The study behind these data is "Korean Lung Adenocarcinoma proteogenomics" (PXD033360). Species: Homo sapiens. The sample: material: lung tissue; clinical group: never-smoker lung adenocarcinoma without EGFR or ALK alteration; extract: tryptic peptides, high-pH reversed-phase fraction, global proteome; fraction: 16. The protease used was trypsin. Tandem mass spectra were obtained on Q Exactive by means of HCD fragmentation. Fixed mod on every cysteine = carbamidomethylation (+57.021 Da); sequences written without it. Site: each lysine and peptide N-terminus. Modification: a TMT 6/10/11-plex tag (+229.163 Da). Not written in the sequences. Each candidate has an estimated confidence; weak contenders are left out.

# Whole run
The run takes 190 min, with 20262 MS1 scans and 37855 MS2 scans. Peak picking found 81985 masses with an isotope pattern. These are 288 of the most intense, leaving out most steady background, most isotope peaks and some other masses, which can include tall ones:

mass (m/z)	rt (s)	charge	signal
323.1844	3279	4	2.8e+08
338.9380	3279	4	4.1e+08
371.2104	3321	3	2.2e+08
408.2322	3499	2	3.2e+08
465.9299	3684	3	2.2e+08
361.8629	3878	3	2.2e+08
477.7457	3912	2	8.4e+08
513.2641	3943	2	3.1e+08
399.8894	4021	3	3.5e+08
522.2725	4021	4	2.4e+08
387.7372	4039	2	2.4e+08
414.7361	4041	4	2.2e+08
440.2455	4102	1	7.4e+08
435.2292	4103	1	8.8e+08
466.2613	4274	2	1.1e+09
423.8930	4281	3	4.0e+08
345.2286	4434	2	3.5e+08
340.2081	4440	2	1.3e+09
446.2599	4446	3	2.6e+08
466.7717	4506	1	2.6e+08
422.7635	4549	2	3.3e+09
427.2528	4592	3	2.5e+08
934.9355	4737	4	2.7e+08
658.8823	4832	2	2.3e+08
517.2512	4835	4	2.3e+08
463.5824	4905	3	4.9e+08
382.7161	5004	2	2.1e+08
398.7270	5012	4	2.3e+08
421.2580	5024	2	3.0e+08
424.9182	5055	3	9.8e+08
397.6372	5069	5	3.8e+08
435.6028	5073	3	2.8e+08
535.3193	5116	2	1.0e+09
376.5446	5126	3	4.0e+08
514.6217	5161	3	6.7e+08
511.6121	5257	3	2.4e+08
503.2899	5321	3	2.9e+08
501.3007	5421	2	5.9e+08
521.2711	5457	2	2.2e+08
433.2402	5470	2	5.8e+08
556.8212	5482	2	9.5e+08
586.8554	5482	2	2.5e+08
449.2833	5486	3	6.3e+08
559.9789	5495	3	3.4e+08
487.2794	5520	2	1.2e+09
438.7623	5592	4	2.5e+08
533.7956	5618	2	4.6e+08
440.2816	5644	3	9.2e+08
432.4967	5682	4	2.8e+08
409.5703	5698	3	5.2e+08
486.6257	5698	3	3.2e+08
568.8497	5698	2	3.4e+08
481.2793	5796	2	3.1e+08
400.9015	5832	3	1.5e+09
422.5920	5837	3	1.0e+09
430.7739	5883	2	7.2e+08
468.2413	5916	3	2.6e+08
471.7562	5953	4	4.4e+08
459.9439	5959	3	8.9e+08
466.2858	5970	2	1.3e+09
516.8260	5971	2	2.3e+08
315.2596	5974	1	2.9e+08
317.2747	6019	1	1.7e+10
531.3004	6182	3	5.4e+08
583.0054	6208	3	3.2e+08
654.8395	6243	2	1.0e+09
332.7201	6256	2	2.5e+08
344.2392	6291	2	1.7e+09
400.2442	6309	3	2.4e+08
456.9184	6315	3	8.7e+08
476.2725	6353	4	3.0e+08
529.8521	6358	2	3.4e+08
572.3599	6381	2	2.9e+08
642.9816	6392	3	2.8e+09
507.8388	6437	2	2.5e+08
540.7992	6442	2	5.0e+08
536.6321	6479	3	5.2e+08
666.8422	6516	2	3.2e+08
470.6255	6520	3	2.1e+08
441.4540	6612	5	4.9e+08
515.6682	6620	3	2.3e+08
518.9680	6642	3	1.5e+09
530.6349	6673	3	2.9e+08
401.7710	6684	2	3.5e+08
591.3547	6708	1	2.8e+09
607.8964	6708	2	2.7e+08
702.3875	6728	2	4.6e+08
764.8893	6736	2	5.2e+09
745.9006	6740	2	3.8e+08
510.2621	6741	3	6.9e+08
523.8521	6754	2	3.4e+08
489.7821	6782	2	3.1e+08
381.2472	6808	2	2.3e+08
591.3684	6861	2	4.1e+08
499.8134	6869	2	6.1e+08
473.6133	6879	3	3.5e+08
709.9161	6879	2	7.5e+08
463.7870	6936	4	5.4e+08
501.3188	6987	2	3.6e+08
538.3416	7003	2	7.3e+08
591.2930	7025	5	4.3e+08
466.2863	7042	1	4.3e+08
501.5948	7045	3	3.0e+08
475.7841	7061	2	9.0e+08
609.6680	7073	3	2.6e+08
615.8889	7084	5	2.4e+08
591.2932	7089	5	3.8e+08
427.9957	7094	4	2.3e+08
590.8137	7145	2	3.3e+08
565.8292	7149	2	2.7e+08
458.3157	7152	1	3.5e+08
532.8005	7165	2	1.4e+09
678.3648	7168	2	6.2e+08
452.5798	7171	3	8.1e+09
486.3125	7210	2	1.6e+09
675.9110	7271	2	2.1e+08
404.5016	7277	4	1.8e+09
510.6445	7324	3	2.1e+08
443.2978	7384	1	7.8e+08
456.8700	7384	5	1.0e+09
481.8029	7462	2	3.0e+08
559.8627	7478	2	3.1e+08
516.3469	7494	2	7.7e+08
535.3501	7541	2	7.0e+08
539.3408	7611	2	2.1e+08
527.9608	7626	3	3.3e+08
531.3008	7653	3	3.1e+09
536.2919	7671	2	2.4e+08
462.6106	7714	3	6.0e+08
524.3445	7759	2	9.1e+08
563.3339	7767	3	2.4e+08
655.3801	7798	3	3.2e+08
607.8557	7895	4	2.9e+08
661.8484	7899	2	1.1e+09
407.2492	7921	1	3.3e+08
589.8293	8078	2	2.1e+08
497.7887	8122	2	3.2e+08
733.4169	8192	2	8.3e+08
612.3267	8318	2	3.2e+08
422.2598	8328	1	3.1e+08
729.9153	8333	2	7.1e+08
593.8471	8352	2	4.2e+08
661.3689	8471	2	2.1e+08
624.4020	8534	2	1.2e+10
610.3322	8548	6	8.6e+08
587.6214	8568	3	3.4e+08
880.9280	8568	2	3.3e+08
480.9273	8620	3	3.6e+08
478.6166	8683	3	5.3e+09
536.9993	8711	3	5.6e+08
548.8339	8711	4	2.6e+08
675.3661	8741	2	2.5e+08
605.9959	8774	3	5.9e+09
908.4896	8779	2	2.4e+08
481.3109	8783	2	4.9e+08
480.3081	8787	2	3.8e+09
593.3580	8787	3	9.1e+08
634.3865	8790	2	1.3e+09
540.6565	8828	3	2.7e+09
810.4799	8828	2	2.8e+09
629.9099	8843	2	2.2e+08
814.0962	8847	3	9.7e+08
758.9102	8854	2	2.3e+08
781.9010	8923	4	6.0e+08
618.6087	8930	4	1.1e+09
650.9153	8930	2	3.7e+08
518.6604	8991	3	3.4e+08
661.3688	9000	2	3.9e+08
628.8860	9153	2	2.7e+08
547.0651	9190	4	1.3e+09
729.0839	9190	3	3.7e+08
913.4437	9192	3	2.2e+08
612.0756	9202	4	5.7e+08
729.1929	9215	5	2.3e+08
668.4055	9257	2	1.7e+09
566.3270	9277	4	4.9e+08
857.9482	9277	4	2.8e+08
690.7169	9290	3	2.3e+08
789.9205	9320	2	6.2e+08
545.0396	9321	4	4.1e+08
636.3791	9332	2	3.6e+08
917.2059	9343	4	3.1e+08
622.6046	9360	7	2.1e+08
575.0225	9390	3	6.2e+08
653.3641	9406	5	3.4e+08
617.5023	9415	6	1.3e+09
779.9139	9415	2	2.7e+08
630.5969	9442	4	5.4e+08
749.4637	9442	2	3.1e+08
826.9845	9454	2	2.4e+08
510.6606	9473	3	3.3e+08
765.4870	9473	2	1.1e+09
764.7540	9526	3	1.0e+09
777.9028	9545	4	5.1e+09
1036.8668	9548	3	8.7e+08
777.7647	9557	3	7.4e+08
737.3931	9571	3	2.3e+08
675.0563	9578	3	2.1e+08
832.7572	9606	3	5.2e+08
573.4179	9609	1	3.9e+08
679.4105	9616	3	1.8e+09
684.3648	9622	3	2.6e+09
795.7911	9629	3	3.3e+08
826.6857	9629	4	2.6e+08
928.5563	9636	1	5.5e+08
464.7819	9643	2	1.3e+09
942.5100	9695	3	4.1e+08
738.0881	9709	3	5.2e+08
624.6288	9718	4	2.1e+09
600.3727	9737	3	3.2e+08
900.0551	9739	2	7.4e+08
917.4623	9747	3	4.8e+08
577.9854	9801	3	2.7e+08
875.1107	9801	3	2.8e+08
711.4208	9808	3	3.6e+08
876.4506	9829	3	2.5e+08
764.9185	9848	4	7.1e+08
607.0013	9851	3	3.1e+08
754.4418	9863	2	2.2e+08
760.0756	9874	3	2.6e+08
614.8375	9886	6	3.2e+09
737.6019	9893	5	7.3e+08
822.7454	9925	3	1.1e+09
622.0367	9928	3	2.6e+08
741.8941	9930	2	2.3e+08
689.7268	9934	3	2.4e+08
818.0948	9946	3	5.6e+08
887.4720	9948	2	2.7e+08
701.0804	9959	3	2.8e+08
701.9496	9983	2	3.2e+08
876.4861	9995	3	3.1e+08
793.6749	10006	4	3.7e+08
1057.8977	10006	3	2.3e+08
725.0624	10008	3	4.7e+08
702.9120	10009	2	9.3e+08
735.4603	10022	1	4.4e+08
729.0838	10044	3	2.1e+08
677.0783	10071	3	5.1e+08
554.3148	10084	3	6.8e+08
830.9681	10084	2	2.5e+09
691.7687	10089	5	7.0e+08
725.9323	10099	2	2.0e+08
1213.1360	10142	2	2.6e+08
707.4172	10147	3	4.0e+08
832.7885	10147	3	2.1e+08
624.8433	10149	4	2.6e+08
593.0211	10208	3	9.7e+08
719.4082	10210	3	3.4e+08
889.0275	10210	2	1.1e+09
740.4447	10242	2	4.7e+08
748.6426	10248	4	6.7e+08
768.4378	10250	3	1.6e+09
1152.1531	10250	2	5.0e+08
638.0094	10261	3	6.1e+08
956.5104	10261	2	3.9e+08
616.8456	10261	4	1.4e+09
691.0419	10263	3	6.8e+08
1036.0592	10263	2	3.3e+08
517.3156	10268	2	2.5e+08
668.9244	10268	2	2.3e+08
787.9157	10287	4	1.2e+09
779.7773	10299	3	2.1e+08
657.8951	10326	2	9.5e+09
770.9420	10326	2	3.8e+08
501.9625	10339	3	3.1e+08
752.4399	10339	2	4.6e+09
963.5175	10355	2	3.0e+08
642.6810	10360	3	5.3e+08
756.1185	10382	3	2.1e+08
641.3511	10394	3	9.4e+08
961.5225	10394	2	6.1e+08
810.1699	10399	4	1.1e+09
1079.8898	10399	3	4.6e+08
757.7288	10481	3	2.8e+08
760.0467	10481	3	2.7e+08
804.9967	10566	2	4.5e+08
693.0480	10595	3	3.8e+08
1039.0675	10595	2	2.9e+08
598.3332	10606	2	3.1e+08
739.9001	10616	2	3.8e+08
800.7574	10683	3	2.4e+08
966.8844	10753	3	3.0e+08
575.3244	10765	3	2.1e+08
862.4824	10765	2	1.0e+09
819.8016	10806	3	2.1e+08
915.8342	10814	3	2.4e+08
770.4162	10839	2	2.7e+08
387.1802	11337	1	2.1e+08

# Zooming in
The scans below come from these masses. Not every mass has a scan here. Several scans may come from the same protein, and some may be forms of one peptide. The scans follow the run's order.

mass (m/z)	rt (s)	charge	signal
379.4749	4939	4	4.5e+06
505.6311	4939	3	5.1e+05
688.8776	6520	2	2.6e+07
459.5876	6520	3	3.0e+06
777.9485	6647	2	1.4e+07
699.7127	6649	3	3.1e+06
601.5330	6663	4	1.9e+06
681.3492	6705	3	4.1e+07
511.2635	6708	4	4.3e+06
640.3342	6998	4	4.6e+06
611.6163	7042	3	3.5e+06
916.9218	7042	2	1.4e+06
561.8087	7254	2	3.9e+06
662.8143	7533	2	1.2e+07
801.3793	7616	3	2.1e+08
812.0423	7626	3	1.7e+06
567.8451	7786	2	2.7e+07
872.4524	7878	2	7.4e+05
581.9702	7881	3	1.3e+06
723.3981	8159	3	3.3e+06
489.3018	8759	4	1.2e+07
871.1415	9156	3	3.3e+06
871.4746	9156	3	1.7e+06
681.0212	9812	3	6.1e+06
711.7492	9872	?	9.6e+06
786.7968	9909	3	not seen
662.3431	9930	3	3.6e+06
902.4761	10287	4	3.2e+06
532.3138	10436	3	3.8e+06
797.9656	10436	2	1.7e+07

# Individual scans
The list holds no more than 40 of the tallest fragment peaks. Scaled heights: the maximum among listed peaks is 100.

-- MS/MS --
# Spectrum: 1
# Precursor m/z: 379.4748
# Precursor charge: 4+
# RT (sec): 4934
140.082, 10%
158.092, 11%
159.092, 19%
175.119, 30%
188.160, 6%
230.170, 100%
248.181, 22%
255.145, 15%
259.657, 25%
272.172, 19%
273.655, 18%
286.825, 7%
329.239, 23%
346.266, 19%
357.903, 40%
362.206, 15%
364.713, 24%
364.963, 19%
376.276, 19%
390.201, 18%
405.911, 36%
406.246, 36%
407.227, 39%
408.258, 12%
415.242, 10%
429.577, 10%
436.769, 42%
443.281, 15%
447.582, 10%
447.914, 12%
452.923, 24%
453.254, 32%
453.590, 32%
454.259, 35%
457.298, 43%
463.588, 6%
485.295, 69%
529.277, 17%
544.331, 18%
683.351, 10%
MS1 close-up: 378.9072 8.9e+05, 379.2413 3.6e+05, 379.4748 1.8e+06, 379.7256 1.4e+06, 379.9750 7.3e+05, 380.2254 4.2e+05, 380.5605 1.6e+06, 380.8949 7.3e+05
Peptide: CRPGWKPR
Confidence in the match: 0.99
Labelled peaks:
* 158.092 = y1-NH3
* 159.092 = imm(W)
* 175.119 = y1
* 230.170 = cleaved tag
* 255.145 = y2-NH3
* 272.172 = y2
* 273.655 = b2 2+
* 362.206 = a1
* 390.201 = b1
* 408.258 = y4 2+
* 415.242 = b6 3+
* 436.769 = y5 2+
* 485.295 = y6 2+
* 529.277 = b2-NH3
* 683.351 = b4-NH3

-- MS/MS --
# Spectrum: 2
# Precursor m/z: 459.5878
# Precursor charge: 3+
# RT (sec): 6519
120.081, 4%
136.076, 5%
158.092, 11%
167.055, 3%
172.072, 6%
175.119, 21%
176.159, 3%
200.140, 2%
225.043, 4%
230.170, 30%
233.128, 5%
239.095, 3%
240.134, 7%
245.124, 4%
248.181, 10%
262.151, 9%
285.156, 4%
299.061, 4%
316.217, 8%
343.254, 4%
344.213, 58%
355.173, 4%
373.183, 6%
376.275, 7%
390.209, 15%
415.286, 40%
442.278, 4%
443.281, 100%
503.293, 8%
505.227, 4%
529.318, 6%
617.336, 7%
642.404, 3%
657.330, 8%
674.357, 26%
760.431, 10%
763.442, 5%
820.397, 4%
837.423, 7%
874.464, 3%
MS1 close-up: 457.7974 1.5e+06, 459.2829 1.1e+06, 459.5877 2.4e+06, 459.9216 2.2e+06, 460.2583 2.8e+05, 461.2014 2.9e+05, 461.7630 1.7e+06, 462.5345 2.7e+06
Peptide: NVPYGNIQSR
Confidence in the match: 0.99
Labelled peaks:
* 136.076 = imm(Y)
* 158.092 = y1-NH3
* 172.072 = internal-GN
* 175.119 = y1
* 230.170 = cleaved tag
* 245.124 = y2-NH3
* 262.151 = y2
* 285.156 = internal-GNI
* 316.217 = a1
* 344.213 = b1
* 373.183 = y3-NH3
* 390.209 = y3
* 415.286 = a2
* 443.281 = b2
* 503.293 = y4
* 617.336 = y5
* 657.330 = y6-NH3
* 674.357 = y6
* 820.397 = y7-NH3
* 837.423 = y7
* 874.464 = b6

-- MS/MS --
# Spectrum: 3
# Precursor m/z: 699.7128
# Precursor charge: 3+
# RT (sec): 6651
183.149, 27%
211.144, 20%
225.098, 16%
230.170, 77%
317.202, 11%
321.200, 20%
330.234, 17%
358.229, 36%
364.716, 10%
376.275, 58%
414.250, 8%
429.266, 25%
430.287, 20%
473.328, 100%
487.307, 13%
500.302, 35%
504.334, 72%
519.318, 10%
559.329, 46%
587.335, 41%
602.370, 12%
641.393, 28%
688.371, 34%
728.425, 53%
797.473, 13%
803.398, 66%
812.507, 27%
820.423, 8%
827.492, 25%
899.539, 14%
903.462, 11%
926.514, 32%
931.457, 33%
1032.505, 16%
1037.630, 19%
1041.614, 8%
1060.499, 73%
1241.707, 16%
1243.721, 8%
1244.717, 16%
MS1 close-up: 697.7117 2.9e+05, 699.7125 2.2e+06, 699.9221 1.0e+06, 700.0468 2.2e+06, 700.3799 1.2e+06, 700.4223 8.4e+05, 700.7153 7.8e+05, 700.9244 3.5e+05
Peptide: SLEEDQEPIVSHQK
Confidence in the match: 0.99
Labelled peaks:
* 183.149 = internal-PI-CO
* 211.144 = internal-PI
* 225.098 = internal-SH
* 230.170 = cleaved tag
* 317.202 = b1
* 321.200 = y3 2+
* 364.716 = y4 2+
* 376.275 = y1
* 414.250 = y5 2+
* 430.287 = b2
* 487.307 = y2-NH3
* 504.334 = y2
* 519.318 = y7 2+
* 559.329 = b3
* 641.393 = y3
* 688.371 = b4
* 728.425 = y4
* 803.398 = b5
* 827.492 = y5
* 903.462 = a6
* 931.457 = b6
* 1032.505 = a7
* 1037.630 = y7
* 1060.499 = b7

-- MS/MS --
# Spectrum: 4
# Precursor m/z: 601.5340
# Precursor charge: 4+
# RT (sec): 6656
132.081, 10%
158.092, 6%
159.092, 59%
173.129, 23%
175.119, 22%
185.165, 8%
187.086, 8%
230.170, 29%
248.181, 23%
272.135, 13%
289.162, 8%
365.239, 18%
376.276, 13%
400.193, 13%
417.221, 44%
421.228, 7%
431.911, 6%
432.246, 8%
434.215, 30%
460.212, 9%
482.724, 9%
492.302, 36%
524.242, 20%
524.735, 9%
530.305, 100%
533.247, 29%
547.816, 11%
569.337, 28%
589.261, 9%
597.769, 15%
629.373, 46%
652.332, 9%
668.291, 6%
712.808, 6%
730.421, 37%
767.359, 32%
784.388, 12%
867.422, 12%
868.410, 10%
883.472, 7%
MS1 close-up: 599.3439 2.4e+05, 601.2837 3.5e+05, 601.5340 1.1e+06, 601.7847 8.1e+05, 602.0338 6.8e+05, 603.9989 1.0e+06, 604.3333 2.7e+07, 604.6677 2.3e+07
Peptide: VYCDM[Oxidation]NTENGGWTVIQNR isolated at M+1
Confidence in the match: 0.90
Other candidates: VYCDMNTENGGW[Oxidation]TVIQNR isolated at M+1, probability 0.05
Positional isomers that this scan does not fully resolve.
Labelled peaks (best match):
* 158.092 = y1-NH3
* 159.092 = imm(W)
* 175.119 = y1
* 230.170 = cleaved tag
* 272.135 = y2-NH3
* 289.162 = y2
* 400.193 = y3-NH3
* 417.221 = y3
* 492.302 = b2
* 530.305 = y4
* 629.373 = y5
* 652.332 = b3
* 730.421 = y6
* 767.359 = b4

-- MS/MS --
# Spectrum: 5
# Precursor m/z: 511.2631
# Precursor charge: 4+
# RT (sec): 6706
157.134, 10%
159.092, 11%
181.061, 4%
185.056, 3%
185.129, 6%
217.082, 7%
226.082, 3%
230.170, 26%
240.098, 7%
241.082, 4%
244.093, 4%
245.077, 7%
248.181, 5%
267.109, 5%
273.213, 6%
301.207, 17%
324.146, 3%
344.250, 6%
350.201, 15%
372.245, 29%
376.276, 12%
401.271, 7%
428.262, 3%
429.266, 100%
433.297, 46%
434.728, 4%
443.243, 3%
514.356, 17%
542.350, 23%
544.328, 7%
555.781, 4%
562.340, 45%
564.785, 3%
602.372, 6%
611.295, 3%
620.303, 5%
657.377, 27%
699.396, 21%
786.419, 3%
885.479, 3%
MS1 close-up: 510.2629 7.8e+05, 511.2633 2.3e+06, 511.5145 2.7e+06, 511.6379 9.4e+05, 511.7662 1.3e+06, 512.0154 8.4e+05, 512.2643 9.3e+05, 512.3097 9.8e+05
Peptide: AAGIDEQENWHEGK
Confidence in the match: 0.99
Labelled peaks:
* 159.092 = imm(W)
* 217.082 = internal-DE-CO
* 226.082 = internal-EN-H2O
* 230.170 = cleaved tag
* 244.093 = internal-EN
* 245.077 = internal-DE
* 267.109 = internal-HE
* 273.213 = a1
* 301.207 = b1
* 324.146 = internal-WH
* 344.250 = a2
* 350.201 = y4 2+
* 372.245 = b2
* 376.276 = y1
* 401.271 = a3
* 429.266 = b3
* 433.297 = y2
* 434.728 = y5-NH3 2+
* 443.243 = y5 2+
* 514.356 = a4
* 542.350 = b4
* 544.328 = y3-H2O
* 555.781 = y7-H2O 2+
* 562.340 = y3
* 564.785 = y7 2+
* 620.303 = y8-NH3 2+
* 657.377 = b5
* 699.396 = y4
* 786.419 = b6
* 885.479 = y5

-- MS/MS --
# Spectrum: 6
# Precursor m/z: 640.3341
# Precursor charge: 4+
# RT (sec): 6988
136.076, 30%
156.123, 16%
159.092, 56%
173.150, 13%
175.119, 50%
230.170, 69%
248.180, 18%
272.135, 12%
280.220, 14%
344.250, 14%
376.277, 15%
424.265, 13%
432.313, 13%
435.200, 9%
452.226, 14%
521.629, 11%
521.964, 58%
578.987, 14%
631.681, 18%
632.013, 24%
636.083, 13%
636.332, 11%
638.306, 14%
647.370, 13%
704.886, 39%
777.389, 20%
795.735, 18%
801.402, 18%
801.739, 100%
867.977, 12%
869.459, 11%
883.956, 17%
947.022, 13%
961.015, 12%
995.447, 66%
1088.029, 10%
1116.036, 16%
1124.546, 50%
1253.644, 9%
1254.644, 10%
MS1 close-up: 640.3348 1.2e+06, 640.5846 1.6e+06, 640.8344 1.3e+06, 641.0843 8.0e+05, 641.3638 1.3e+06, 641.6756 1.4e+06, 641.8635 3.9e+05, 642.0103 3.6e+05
Peptide: KQCSKEDGGGWWYNR
Confidence in the match: 0.90
Labelled peaks:
* 136.076 = imm(Y)
* 159.092 = imm(W)
* 175.119 = y1
* 230.170 = cleaved tag
* 272.135 = y2-NH3
* 435.200 = y3-NH3
* 452.226 = y3
* 521.964 = b7 3+
* 578.987 = b10 3+
* 636.083 = precursor-NH3 4+
* 636.332 = precursor-NH3 4+ 13C
* 638.306 = y4
* 867.977 = b10 2+
* 961.015 = b11 2+
* 995.447 = y8

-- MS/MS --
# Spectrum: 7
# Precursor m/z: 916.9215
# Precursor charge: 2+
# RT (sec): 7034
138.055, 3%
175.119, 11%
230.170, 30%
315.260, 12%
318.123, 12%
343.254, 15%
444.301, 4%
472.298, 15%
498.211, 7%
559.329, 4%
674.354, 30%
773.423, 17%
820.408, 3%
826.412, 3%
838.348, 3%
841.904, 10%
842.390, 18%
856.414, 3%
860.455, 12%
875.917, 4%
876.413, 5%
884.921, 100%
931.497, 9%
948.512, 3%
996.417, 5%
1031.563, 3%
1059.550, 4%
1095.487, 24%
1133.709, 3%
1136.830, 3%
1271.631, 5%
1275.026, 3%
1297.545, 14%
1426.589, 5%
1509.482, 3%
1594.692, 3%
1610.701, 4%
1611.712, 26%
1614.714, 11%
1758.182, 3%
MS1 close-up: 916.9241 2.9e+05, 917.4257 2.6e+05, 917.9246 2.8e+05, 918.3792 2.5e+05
Peptide: LESDVSAQM[Oxidation]EYCR
Confidence in the match: 0.99
Labelled peaks:
* 175.119 = y1
* 230.170 = cleaved tag
* 315.260 = a1
* 318.123 = y2-NH3
* 343.254 = b1
* 444.301 = a2
* 472.298 = b2
* 498.211 = y3
* 559.329 = b3
* 674.354 = b4
* 773.423 = b5
* 838.348 = y6-CH4SO
* 860.455 = b6
* 884.921 = precursor-CH4SO 2+
* 931.497 = b7
* 996.417 = y8-CH4SO
* 1031.563 = a8
* 1059.550 = b8
* 1095.487 = y9-CH4SO
* 1271.631 = b10-CH4SO
* 1297.545 = y11-CH4SO
* 1426.589 = y12-CH4SO

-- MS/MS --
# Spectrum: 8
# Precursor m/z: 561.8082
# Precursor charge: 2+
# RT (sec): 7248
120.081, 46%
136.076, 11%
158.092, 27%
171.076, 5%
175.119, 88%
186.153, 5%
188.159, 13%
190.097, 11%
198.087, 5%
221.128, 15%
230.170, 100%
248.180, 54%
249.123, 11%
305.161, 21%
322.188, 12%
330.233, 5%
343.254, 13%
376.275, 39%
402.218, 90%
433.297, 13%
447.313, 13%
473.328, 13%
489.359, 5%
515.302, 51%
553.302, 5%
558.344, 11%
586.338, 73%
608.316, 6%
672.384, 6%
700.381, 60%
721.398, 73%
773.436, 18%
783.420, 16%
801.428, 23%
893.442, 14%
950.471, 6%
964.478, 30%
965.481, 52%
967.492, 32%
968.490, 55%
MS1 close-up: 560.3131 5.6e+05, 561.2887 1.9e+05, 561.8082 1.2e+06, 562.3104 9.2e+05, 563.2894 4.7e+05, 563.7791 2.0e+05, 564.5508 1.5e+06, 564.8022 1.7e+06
Peptide: GDLANTFR
Confidence in the match: 0.99
Labelled peaks:
* 120.081 = imm(F)
* 158.092 = y1-NH3
* 175.119 = y1
* 221.128 = internal-TF-CO
* 230.170 = cleaved tag
* 249.123 = internal-TF
* 305.161 = y2-NH3
* 322.188 = y2
* 402.218 = b2
* 515.302 = b3
* 558.344 = a4
* 586.338 = b4
* 608.316 = y5
* 672.384 = a5
* 700.381 = b5
* 721.398 = y6
* 773.436 = a6
* 783.420 = b6-H2O
* 801.428 = b6

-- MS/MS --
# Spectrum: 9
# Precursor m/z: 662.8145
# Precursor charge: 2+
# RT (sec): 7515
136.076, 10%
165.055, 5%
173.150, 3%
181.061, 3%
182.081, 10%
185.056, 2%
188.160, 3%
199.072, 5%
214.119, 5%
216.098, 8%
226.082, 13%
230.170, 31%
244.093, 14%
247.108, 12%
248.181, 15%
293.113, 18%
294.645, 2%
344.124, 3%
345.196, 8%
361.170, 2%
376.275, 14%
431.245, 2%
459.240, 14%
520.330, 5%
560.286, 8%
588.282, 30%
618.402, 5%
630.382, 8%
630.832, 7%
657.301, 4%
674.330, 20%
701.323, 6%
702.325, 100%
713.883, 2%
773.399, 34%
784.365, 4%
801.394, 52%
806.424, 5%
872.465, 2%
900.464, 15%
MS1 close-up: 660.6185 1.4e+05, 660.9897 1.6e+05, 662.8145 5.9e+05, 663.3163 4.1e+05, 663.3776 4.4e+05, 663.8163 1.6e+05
Peptide: DNENVVNEY
Confidence in the match: 0.99
Labelled peaks:
* 136.076 = imm(Y)
* 182.081 = y1
* 214.119 = internal-NV
* 216.098 = internal-NE-CO
* 226.082 = internal-NE-H2O
* 230.170 = cleaved tag
* 244.093 = internal-NE
* 293.113 = y2-H2O
* 345.196 = b1
* 431.245 = a2
* 459.240 = b2
* 560.286 = a3
* 588.282 = b3
* 674.330 = a4
* 702.325 = b4
* 773.399 = a5
* 784.365 = b5-NH3
* 801.394 = b5
* 872.465 = a6
* 900.464 = b6

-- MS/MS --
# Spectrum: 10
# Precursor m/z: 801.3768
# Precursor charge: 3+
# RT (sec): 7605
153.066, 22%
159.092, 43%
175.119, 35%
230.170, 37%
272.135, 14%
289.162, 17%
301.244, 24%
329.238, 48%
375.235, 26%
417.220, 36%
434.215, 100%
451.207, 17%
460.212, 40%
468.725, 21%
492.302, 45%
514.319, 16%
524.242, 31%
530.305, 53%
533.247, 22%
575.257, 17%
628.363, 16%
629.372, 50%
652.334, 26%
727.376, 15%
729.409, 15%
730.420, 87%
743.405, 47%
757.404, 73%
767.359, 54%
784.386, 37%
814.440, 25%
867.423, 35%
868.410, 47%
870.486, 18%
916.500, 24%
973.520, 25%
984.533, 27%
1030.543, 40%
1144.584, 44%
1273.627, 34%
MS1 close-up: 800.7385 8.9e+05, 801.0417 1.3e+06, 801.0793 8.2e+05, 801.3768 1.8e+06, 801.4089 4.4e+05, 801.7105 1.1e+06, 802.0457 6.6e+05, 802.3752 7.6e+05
Peptide: VYCDM[Oxidation]NTENGGWTVIQNR
Confidence in the match: 0.99
Labelled peaks:
* 159.092 = imm(W)
* 175.119 = y1
* 230.170 = cleaved tag
* 272.135 = y2-NH3
* 289.162 = y2
* 301.244 = a1
* 329.238 = b1
* 417.220 = y3
* 492.302 = b2
* 530.305 = y4
* 629.372 = y5
* 652.334 = b3
* 730.420 = y6
* 767.359 = b4
* 916.500 = y7
* 973.520 = y8
* 1030.543 = y9
* 1144.584 = y10
* 1273.627 = y11

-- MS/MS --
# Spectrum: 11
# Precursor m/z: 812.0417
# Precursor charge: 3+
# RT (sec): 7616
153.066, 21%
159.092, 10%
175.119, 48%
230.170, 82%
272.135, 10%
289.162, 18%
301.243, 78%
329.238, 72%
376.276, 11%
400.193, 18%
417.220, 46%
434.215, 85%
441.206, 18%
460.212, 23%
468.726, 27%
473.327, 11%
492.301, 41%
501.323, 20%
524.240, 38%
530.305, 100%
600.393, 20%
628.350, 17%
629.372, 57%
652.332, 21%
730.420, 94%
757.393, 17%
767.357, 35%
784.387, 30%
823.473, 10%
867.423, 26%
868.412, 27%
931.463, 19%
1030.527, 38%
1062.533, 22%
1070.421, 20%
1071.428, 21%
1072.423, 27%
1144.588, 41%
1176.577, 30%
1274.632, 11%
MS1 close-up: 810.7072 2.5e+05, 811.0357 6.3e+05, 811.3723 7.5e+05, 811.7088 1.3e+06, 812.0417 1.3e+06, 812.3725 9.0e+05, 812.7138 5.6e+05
Against scan 10, the neutral mass is about 31.99 Da heavier. The peaks in common include that scan's b3, b4, y1, y2, y3, y4, y5 and y6. Shifted by that mass: that scan's y9 to 1062.533, y10 to 1176.577.
Peptide: VYCDM[Oxidation]NTENGGW[Dioxidation]TVIQNR
Confidence in the match: 0.90
Labelled peaks:
* 159.092 = imm(W)
* 175.119 = y1
* 230.170 = cleaved tag
* 272.135 = y2-NH3
* 289.162 = y2
* 301.243 = a1
* 329.238 = b1
* 400.193 = y3-NH3
* 417.220 = y3
* 492.301 = b2
* 530.305 = y4
* 629.372 = y5
* 652.332 = b3
* 730.420 = y6
* 767.357 = b4
* 931.463 = y7-NH3
* 1062.533 = y9
* 1176.577 = y10

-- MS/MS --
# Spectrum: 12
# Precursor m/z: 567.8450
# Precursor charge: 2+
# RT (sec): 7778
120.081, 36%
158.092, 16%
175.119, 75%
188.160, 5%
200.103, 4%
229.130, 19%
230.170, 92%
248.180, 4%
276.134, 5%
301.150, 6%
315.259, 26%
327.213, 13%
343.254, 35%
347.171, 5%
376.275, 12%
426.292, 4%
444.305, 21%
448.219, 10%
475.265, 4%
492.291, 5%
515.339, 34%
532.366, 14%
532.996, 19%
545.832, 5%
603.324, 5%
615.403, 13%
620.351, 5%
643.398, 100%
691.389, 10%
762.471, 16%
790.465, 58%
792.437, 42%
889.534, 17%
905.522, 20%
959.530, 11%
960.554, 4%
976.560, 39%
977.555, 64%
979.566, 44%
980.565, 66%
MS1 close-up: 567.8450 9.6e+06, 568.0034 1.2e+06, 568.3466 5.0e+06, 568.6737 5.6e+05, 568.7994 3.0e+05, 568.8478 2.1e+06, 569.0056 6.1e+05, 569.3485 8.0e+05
Peptide: LTAQFVAR
Confidence in the match: 0.99
Labelled peaks:
* 120.081 = imm(F)
* 158.092 = y1-NH3
* 175.119 = y1
* 200.103 = internal-AQ
* 229.130 = y2-NH3
* 230.170 = cleaved tag
* 276.134 = internal-QF
* 301.150 = internal-TAQ
* 315.259 = a1
* 327.213 = y3-H2O
* 343.254 = b1
* 347.171 = internal-AQF
* 426.292 = b2-H2O
* 444.305 = b2
* 448.219 = internal-TAQF
* 475.265 = y4-NH3
* 492.291 = y4
* 515.339 = b3
* 603.324 = y5-NH3
* 615.403 = a4
* 620.351 = y5
* 643.398 = b4
* 691.389 = y6
* 762.471 = a5
* 790.465 = b5
* 792.437 = y7
* 889.534 = b6

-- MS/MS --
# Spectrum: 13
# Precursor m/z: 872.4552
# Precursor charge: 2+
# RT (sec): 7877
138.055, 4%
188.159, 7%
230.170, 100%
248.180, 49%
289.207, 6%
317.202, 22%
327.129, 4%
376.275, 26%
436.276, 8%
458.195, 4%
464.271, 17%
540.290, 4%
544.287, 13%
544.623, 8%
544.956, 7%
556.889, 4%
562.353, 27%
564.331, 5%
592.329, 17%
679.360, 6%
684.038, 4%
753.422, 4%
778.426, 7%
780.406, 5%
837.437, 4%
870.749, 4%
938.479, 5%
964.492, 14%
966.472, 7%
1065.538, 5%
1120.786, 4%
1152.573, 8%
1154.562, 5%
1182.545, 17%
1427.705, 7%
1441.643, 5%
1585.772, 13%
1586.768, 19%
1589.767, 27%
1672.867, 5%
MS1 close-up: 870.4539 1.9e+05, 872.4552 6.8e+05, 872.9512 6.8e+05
Peptide: SFQSTGESEWK
Confidence in the match: 0.99
Labelled peaks:
* 230.170 = cleaved tag
* 289.207 = a1
* 317.202 = b1
* 376.275 = y1
* 436.276 = a2
* 464.271 = b2
* 562.353 = y2
* 564.331 = a3
* 592.329 = b3
* 679.360 = b4
* 778.426 = y4
* 780.406 = b5
* 837.437 = b6
* 938.479 = a7
* 964.492 = y6
* 966.472 = b7
* 1065.538 = y7
* 1152.573 = y8
* 1182.545 = b9
* 1427.705 = y10

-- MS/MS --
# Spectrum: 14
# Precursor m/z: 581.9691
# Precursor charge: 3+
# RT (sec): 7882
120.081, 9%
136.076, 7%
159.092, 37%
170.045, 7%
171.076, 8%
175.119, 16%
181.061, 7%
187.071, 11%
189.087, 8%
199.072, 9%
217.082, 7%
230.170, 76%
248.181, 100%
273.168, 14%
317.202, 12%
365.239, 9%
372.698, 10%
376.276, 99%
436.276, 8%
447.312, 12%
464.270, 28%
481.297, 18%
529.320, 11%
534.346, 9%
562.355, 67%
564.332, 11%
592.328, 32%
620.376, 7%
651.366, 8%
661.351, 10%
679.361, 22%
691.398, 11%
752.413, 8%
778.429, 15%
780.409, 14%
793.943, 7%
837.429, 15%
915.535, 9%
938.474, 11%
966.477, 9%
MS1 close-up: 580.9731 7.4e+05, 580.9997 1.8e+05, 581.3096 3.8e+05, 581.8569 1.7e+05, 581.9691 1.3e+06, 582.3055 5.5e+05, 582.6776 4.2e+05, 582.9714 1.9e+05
Same neutral mass as scan 13, in a different charge state and at about the same time. Recurring here: scan 13's b3, b4, b5, b6, b7, y1, y2 and y4.
Peptide: SFQSTGESEWK
Confidence in the match: 0.99
Labelled peaks:
* 120.081 = imm(F)
* 159.092 = imm(W)
* 171.076 = internal-ST-H2O
* 187.071 = internal-GE
* 189.087 = internal-ST
* 199.072 = internal-ES-H2O
* 217.082 = internal-ES
* 230.170 = cleaved tag
* 273.168 = y2-NH3 2+
* 317.202 = b1
* 376.276 = y1
* 436.276 = a2
* 464.270 = b2
* 562.355 = y2
* 564.332 = a3
* 592.328 = b3
* 651.366 = a4
* 661.351 = b4-H2O
* 679.361 = b4
* 691.398 = y3
* 752.413 = a5
* 778.429 = y4
* 780.409 = b5
* 837.429 = b6
* 938.474 = a7
* 966.477 = b7

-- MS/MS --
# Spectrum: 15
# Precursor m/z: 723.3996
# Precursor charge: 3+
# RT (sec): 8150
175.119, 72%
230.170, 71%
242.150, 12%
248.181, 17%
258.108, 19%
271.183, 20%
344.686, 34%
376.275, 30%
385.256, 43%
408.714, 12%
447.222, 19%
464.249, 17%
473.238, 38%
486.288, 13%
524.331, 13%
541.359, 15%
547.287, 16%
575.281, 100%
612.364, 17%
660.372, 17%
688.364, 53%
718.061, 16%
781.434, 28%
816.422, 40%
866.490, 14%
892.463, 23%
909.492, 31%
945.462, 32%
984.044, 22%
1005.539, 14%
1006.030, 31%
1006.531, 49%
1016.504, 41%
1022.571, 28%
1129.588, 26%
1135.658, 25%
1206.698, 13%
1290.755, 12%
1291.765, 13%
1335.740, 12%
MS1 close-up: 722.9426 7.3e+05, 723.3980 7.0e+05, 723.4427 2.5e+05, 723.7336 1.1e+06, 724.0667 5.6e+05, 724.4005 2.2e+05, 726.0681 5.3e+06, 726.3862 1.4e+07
Peptide: GCQLQEALLQQERPIR
Confidence in the match: 0.99
Labelled peaks:
* 175.119 = y1
* 230.170 = cleaved tag
* 242.150 = internal-QL
* 258.108 = internal-QE
* 271.183 = y4 2+
* 385.256 = y3
* 447.222 = b2
* 524.331 = y4-NH3
* 541.359 = y4
* 547.287 = a3
* 575.281 = b3
* 612.364 = y10 2+
* 660.372 = a4
* 688.364 = b4
* 781.434 = y6-NH3
* 816.422 = b5
* 892.463 = b13 2+
* 909.492 = y7-NH3
* 945.462 = b6
* 1016.504 = b7
* 1022.571 = y8-NH3
* 1129.588 = b8
* 1135.658 = y9-NH3
* 1206.698 = y10-NH3
* 1335.740 = y11-NH3

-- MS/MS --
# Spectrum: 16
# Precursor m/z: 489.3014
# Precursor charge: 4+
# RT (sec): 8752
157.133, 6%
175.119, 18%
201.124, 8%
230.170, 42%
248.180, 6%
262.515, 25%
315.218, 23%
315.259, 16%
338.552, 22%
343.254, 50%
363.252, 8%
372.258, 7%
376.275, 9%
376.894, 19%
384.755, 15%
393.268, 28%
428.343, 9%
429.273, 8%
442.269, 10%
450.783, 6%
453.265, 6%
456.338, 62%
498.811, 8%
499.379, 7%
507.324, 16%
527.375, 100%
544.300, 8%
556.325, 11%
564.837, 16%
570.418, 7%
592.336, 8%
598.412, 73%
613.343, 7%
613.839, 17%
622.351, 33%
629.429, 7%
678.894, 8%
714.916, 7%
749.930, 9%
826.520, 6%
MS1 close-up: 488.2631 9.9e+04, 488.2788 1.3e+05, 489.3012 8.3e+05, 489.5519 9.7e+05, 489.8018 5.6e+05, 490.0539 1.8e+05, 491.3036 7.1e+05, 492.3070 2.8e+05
Peptide: LLAAIDDIDRPKR
Confidence in the match: 0.99
Labelled peaks:
* 175.119 = y1
* 230.170 = cleaved tag
* 262.515 = y4 3+
* 315.218 = y3 2+
* 315.259 = a1
* 338.552 = y6 3+
* 343.254 = b1
* 376.894 = y7 3+
* 384.755 = y4-NH3 2+
* 393.268 = y4 2+
* 428.343 = a2
* 442.269 = y5-NH3 2+
* 450.783 = y5 2+
* 456.338 = b2
* 498.811 = y6-NH3 2+
* 499.379 = a3
* 507.324 = y6 2+
* 527.375 = b3
* 556.325 = y7-NH3 2+
* 564.837 = y7 2+
* 570.418 = a4
* 598.412 = b4
* 613.343 = y8-H2O 2+
* 613.839 = y8-NH3 2+
* 622.351 = y8 2+
* 629.429 = y3
* 678.894 = y9 2+
* 749.930 = y11 2+
* 826.520 = b6

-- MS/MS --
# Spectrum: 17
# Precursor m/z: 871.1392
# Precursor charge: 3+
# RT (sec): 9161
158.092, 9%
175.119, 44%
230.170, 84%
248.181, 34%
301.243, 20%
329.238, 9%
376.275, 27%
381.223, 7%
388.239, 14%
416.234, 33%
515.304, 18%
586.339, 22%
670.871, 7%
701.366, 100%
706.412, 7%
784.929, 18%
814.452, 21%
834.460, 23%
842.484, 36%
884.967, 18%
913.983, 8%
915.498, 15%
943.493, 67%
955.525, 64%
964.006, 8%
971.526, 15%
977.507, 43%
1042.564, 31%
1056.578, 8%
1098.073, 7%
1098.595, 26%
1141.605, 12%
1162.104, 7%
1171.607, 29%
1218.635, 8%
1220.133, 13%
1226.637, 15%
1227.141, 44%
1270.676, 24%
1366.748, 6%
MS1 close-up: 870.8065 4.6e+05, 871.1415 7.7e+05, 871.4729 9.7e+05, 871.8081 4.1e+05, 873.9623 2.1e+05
Peptide: GEVADLELQRVEAEGQLQQLR isolated at M+1
Confidence in the match: 0.99
Labelled peaks:
* 158.092 = y1-NH3
* 175.119 = y1
* 230.170 = cleaved tag
* 388.239 = a2
* 416.234 = b2
* 515.304 = b3
* 586.339 = b4
* 670.871 = b10 2+
* 701.366 = b5
* 784.929 = b12 2+
* 814.452 = b6
* 834.460 = y14 2+
* 842.484 = y7
* 884.967 = b14 2+
* 915.498 = a7
* 943.493 = b7
* 955.525 = y16 2+
* 971.526 = y8
* 977.507 = b16 2+
* 1042.564 = y9
* 1056.578 = b8
* 1098.073 = b18 2+
* 1162.104 = b19 2+
* 1171.607 = y10
* 1270.676 = y11

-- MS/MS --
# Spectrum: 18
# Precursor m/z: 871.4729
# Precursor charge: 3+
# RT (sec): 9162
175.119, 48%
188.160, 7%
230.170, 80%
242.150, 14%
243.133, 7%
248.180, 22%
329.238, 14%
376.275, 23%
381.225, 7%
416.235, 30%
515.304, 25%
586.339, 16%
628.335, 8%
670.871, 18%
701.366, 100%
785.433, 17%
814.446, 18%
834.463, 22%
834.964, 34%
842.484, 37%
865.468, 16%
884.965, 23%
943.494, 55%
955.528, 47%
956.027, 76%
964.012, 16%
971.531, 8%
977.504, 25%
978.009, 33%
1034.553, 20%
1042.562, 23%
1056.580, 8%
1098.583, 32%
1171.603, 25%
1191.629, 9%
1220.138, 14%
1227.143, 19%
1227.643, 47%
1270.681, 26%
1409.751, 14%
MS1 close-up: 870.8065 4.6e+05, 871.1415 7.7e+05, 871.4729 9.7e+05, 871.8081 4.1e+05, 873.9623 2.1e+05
Peptide: GEVADLELQRVEAEGQLQQLR isolated at M+2
Confidence in the match: 0.99
Labelled peaks:
* 175.119 = y1
* 230.170 = cleaved tag
* 242.150 = internal-LQ
* 243.133 = internal-LE
* 416.235 = b2
* 515.304 = b3
* 586.339 = b4
* 670.871 = b10 2+
* 701.366 = b5
* 814.446 = b6
* 834.463 = y14 2+
* 834.964 = y14 2+ 13C
* 842.484 = y7
* 884.965 = b14 2+
* 943.494 = b7
* 955.528 = y16 2+
* 956.027 = y16 2+ 13C
* 971.531 = y8
* 977.504 = b16 2+
* 978.009 = b16 2+ 13C
* 1042.562 = y9
* 1056.580 = b8
* 1171.603 = y10
* 1270.681 = y11
* 1409.751 = y12-NH3

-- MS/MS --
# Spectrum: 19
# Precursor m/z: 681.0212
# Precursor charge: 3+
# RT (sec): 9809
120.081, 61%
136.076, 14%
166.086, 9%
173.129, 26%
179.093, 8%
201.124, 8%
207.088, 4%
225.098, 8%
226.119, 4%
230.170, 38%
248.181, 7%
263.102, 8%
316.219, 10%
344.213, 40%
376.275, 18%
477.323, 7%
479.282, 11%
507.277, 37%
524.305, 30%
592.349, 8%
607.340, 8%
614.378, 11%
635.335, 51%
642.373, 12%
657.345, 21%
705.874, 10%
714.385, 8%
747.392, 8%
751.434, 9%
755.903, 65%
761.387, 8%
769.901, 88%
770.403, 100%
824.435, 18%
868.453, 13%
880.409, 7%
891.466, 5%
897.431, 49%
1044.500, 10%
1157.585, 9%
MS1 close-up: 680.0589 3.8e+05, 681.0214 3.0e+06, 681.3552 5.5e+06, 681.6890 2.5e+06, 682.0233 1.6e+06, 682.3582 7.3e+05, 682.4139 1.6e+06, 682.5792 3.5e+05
Peptide: NYQFDFLRPQHSLF
Confidence in the match: 0.99
Labelled peaks:
* 120.081 = imm(F)
* 136.076 = imm(Y)
* 166.086 = y1
* 173.129 = internal-SL-CO
* 201.124 = internal-SL
* 207.088 = internal-HS-H2O
* 225.098 = internal-HS
* 226.119 = internal-PQ
* 230.170 = cleaved tag
* 263.102 = internal-FD
* 316.219 = a1
* 344.213 = b1
* 479.282 = a2
* 507.277 = b2
* 607.340 = a3
* 635.335 = b3
* 657.345 = b8 2+
* 705.874 = b9 2+
* 761.387 = b10-NH3 2+
* 769.901 = b10 2+
* 770.403 = b10 2+ 13C
* 880.409 = b5-NH3
* 897.431 = b5
* 1044.500 = b6
* 1157.585 = b7

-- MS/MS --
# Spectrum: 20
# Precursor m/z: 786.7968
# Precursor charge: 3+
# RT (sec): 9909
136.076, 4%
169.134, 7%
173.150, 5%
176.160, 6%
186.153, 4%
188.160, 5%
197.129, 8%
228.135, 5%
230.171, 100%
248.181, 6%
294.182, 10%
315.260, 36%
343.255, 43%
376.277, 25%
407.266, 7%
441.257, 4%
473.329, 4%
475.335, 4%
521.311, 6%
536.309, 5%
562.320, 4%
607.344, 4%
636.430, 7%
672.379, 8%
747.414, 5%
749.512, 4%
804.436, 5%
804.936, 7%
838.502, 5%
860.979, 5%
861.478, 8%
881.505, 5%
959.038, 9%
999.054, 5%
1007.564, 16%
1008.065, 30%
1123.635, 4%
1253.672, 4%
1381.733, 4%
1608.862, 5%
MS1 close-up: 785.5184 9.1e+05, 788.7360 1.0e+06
Peptide: LPPVLNLQELEAYRDK isolated at M+2
Confidence in the match: 0.99
Labelled peaks:
* 136.076 = imm(Y)
* 169.134 = internal-PV-CO
* 197.129 = internal-PV
* 228.135 = internal-LN
* 230.171 = cleaved tag
* 294.182 = internal-PPV
* 315.260 = a1
* 343.255 = b1
* 376.277 = y1
* 407.266 = internal-PPVL
* 441.257 = y5 2+
* 521.311 = internal-PPVLN
* 562.320 = y7 2+
* 607.344 = y13 3+
* 636.430 = b4
* 747.414 = y10 2+
* 749.512 = b5
* 804.436 = y11 2+
* 804.936 = y11 2+ 13C
* 860.979 = y12 2+
* 861.478 = y12 2+ 13C
* 881.505 = y5
* 959.038 = y14 2+
* 999.054 = y15-NH3 2+
* 1007.564 = y15 2+
* 1008.065 = y15 2+ 13C
* 1123.635 = y7

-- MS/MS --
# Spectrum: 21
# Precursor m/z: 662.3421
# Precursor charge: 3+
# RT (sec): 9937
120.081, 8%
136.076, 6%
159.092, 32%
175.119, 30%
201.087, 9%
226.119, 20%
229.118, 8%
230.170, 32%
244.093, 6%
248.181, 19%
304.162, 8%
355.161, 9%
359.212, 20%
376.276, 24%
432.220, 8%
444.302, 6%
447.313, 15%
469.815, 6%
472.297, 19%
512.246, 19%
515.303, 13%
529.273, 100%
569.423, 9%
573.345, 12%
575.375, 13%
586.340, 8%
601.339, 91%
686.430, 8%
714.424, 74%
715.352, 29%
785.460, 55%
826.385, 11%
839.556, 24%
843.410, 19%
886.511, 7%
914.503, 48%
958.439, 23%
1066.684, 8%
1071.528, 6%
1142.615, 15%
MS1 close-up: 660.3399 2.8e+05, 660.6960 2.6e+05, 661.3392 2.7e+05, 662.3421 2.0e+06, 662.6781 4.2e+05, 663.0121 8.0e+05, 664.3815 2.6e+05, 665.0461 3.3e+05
Peptide: ELELAELDQWPQER
Confidence in the match: 0.99
Labelled peaks:
* 159.092 = imm(W)
* 175.119 = y1
* 201.087 = internal-AE
* 226.119 = internal-PQ
* 229.118 = internal-LD
* 230.170 = cleaved tag
* 244.093 = internal-DQ
* 304.162 = y2
* 355.161 = internal-PQE
* 359.212 = b1
* 432.220 = y3
* 444.302 = a2
* 472.297 = b2
* 512.246 = y4-NH3
* 529.273 = y4
* 573.345 = a3
* 601.339 = b3
* 686.430 = a4
* 714.424 = b4
* 715.352 = y5
* 785.460 = b5
* 826.385 = y6-NH3
* 843.410 = y6
* 886.511 = a6
* 914.503 = b6
* 958.439 = y7
* 1071.528 = y8
* 1142.615 = b8

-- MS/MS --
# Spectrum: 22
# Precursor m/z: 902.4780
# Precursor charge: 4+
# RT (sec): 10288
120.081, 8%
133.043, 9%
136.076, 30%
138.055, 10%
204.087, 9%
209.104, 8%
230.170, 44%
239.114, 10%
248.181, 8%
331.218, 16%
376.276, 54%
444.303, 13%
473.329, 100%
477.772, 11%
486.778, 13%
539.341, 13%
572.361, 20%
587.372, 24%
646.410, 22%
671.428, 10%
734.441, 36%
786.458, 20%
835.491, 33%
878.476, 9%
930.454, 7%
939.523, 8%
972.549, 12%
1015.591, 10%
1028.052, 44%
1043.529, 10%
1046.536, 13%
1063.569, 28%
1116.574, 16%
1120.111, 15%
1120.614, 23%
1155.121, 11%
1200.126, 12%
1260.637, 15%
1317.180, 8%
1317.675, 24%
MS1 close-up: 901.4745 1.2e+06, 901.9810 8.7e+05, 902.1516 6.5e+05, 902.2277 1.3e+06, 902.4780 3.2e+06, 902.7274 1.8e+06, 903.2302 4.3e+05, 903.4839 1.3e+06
Peptide: TIQVDNTDAEGRLILADALCYAHTFNPK isolated at M+2
Confidence in the match: 0.99
Labelled peaks:
* 120.081 = imm(F)
* 133.043 = imm(C(cam))
* 136.076 = imm(Y)
* 209.104 = internal-AH
* 230.170 = cleaved tag
* 239.114 = internal-HT
* 331.218 = b1
* 376.276 = y1
* 444.303 = b2
* 473.329 = y2
* 477.772 = y6-H2O 2+
* 486.778 = y6 2+
* 572.361 = b3
* 587.372 = y3
* 671.428 = b4
* 734.441 = y4
* 786.458 = b5
* 835.491 = y5
* 878.476 = b14 2+
* 972.549 = y6
* 1028.052 = b17 2+
* 1063.569 = b18 2+
* 1116.574 = b8
* 1120.111 = b19 2+
* 1120.614 = b19 2+ 13C
* 1200.126 = b20 2+
* 1317.180 = b22 2+
* 1317.675 = b22 2+ 13C

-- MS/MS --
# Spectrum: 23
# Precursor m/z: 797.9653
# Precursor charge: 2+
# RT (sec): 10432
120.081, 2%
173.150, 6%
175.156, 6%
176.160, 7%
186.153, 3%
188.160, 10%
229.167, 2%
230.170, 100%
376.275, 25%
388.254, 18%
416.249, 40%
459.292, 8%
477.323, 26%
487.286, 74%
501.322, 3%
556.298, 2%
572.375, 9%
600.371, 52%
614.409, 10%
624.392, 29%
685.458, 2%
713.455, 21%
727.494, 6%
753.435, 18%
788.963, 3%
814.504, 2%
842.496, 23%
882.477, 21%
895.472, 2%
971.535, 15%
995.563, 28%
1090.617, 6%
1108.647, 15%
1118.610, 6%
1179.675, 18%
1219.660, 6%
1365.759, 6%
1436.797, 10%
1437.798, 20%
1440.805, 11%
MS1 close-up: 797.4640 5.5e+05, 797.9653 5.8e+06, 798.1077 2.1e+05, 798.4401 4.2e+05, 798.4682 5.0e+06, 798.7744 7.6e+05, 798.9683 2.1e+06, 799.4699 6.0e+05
Peptide: WAIIEEFTK
Confidence in the match: 0.99
Labelled peaks:
* 120.081 = imm(F)
* 230.170 = cleaved tag
* 376.275 = y1
* 388.254 = a1
* 416.249 = b1
* 459.292 = a2
* 477.323 = y2
* 487.286 = b2
* 572.375 = a3
* 600.371 = b3
* 624.392 = y3
* 685.458 = a4
* 713.455 = b4
* 753.435 = y4
* 788.963 = precursor-H2O 2+
* 814.504 = a5
* 842.496 = b5
* 882.477 = y5
* 971.535 = b6
* 995.563 = y6
* 1090.617 = a7
* 1108.647 = y7
* 1118.610 = b7
* 1179.675 = y8
* 1219.660 = b8
Another precursor seems to contribute: ALSILQNVTAEQPYFIEAR (3+, m/z 798.11): b3 501.322, b4 614.409, b5 727.494, y7 895.472

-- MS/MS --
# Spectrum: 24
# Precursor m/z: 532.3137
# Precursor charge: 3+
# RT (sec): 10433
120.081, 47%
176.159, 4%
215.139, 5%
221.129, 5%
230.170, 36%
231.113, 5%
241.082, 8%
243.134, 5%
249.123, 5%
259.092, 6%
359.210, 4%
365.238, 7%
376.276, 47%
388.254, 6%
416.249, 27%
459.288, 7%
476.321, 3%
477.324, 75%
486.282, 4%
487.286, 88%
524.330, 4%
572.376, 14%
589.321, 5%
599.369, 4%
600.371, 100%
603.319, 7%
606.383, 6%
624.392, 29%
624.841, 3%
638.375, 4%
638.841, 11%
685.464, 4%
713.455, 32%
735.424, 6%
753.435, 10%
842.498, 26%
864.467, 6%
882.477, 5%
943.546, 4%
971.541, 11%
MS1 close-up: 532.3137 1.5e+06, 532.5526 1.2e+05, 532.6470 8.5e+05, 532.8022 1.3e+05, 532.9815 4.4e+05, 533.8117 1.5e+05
Same neutral mass as scan 23, in a different charge state and at about the same time. Recurring here: scan 23's b4, b5, b6, y1, y2, y3, y4 and y5.
Peptide: WAIIEEFTK
Confidence in the match: 0.99
Labelled peaks:
* 120.081 = imm(F)
* 215.139 = internal-IE-CO
* 221.129 = internal-FT-CO
* 230.170 = cleaved tag
* 231.113 = internal-FT-H2O
* 241.082 = internal-EE-H2O
* 243.134 = internal-IE
* 249.123 = internal-FT
* 259.092 = internal-EE
* 376.276 = y1
* 388.254 = a1
* 416.249 = b1
* 459.288 = a2
* 477.324 = y2
* 487.286 = b2
* 572.376 = a3
* 600.371 = b3
* 606.383 = y3-H2O
* 624.392 = y3
* 685.464 = a4
* 713.455 = b4
* 735.424 = y4-H2O
* 753.435 = y4
* 842.498 = b5
* 864.467 = y5-H2O
* 882.477 = y5
* 943.546 = a6
* 971.541 = b6

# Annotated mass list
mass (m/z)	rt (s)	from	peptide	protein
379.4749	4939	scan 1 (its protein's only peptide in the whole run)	CRPGWKPR	ADGRE2 (or a close relative) (rests on one peptide)
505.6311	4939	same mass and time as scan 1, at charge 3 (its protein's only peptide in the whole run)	CRPGWKPR	ADGRE2 (or a close relative) (rests on one peptide)
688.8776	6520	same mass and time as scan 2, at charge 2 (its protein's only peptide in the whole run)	NVPYGNIQSR	GALNT2 (rests on one peptide)
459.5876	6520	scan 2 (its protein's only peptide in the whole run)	NVPYGNIQSR	GALNT2 (rests on one peptide)
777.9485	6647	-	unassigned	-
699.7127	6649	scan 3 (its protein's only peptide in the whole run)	SLEEDQEPIVSHQK	ELOA (rests on one peptide)
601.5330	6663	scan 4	VYCDM[Oxidation]NTENGGWTVIQNR isolated at M+1 (site uncertain)	FGB
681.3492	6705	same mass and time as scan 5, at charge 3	AAGIDEQENWHEGK	LAP3
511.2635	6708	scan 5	AAGIDEQENWHEGK	LAP3
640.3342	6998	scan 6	KQCSKEDGGGWWYNR	FGB
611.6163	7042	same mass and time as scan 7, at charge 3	LESDVSAQM[Oxidation]EYCR	FGB
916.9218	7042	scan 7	LESDVSAQM[Oxidation]EYCR	FGB
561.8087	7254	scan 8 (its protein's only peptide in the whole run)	GDLANTFR	ATRAID (rests on one peptide)
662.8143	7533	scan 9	DNENVVNEY	FGB
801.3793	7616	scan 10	VYCDM[Oxidation]NTENGGWTVIQNR	FGB
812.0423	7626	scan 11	VYCDM[Oxidation]NTENGGW[Dioxidation]TVIQNR	FGB
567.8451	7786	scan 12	LTAQFVAR	SF3A1
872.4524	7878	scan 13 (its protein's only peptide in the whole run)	SFQSTGESEWK	C1QBP (rests on one peptide)
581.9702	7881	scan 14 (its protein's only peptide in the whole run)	SFQSTGESEWK	C1QBP (rests on one peptide)
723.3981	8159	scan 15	GCQLQEALLQQERPIR	FGB
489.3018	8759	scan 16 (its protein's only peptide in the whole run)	LLAAIDDIDRPKR	VPS50 (rests on one peptide)
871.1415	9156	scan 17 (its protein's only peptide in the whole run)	GEVADLELQRVEAEGQLQQLR isolated at M+1	CROCC (rests on one peptide)
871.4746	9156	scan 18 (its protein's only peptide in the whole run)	GEVADLELQRVEAEGQLQQLR isolated at M+2	CROCC (rests on one peptide)
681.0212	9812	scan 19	NYQFDFLRPQHSLF	SF3A1
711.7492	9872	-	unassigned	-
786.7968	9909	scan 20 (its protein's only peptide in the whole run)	LPPVLNLQELEAYRDK isolated at M+2	VPS50 (rests on one peptide)
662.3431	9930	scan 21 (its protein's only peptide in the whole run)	ELELAELDQWPQER	PIEZO1 (rests on one peptide)
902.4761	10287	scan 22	TIQVDNTDAEGRLILADALCYAHTFNPK isolated at M+2	LAP3
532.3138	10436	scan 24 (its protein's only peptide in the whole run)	WAIIEEFTK	MT-ND2 (rests on one peptide)
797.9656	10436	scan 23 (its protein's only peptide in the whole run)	WAIIEEFTK	MT-ND2 (rests on one peptide)

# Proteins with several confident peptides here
- Scans 4, 6, 7, 9, 10, 11 and 15: 5 peptides of Fibrinogen beta chain (FGB, P02675). These scans cover residues 109-124, 164-172, 212-224, 268-285 and 422-436 of its 491 residues.
- Scans 5 and 22: 2 peptides of Cytosol aminopeptidase (LAP3, P28838). These scans cover residues 105-118 and 357-384 of its 519 residues.
- Scans 12 and 19: 2 peptides of Splicing factor 3A subunit 1 (SF3A1, Q15459). These scans cover residues 169-176 and 192-205 of its 793 residues.
- Scans 16 and 20: 2 peptides of Syndetin (VPS50, Q96JG6). These scans cover residues 77-92 and 952-964 of its 964 residues.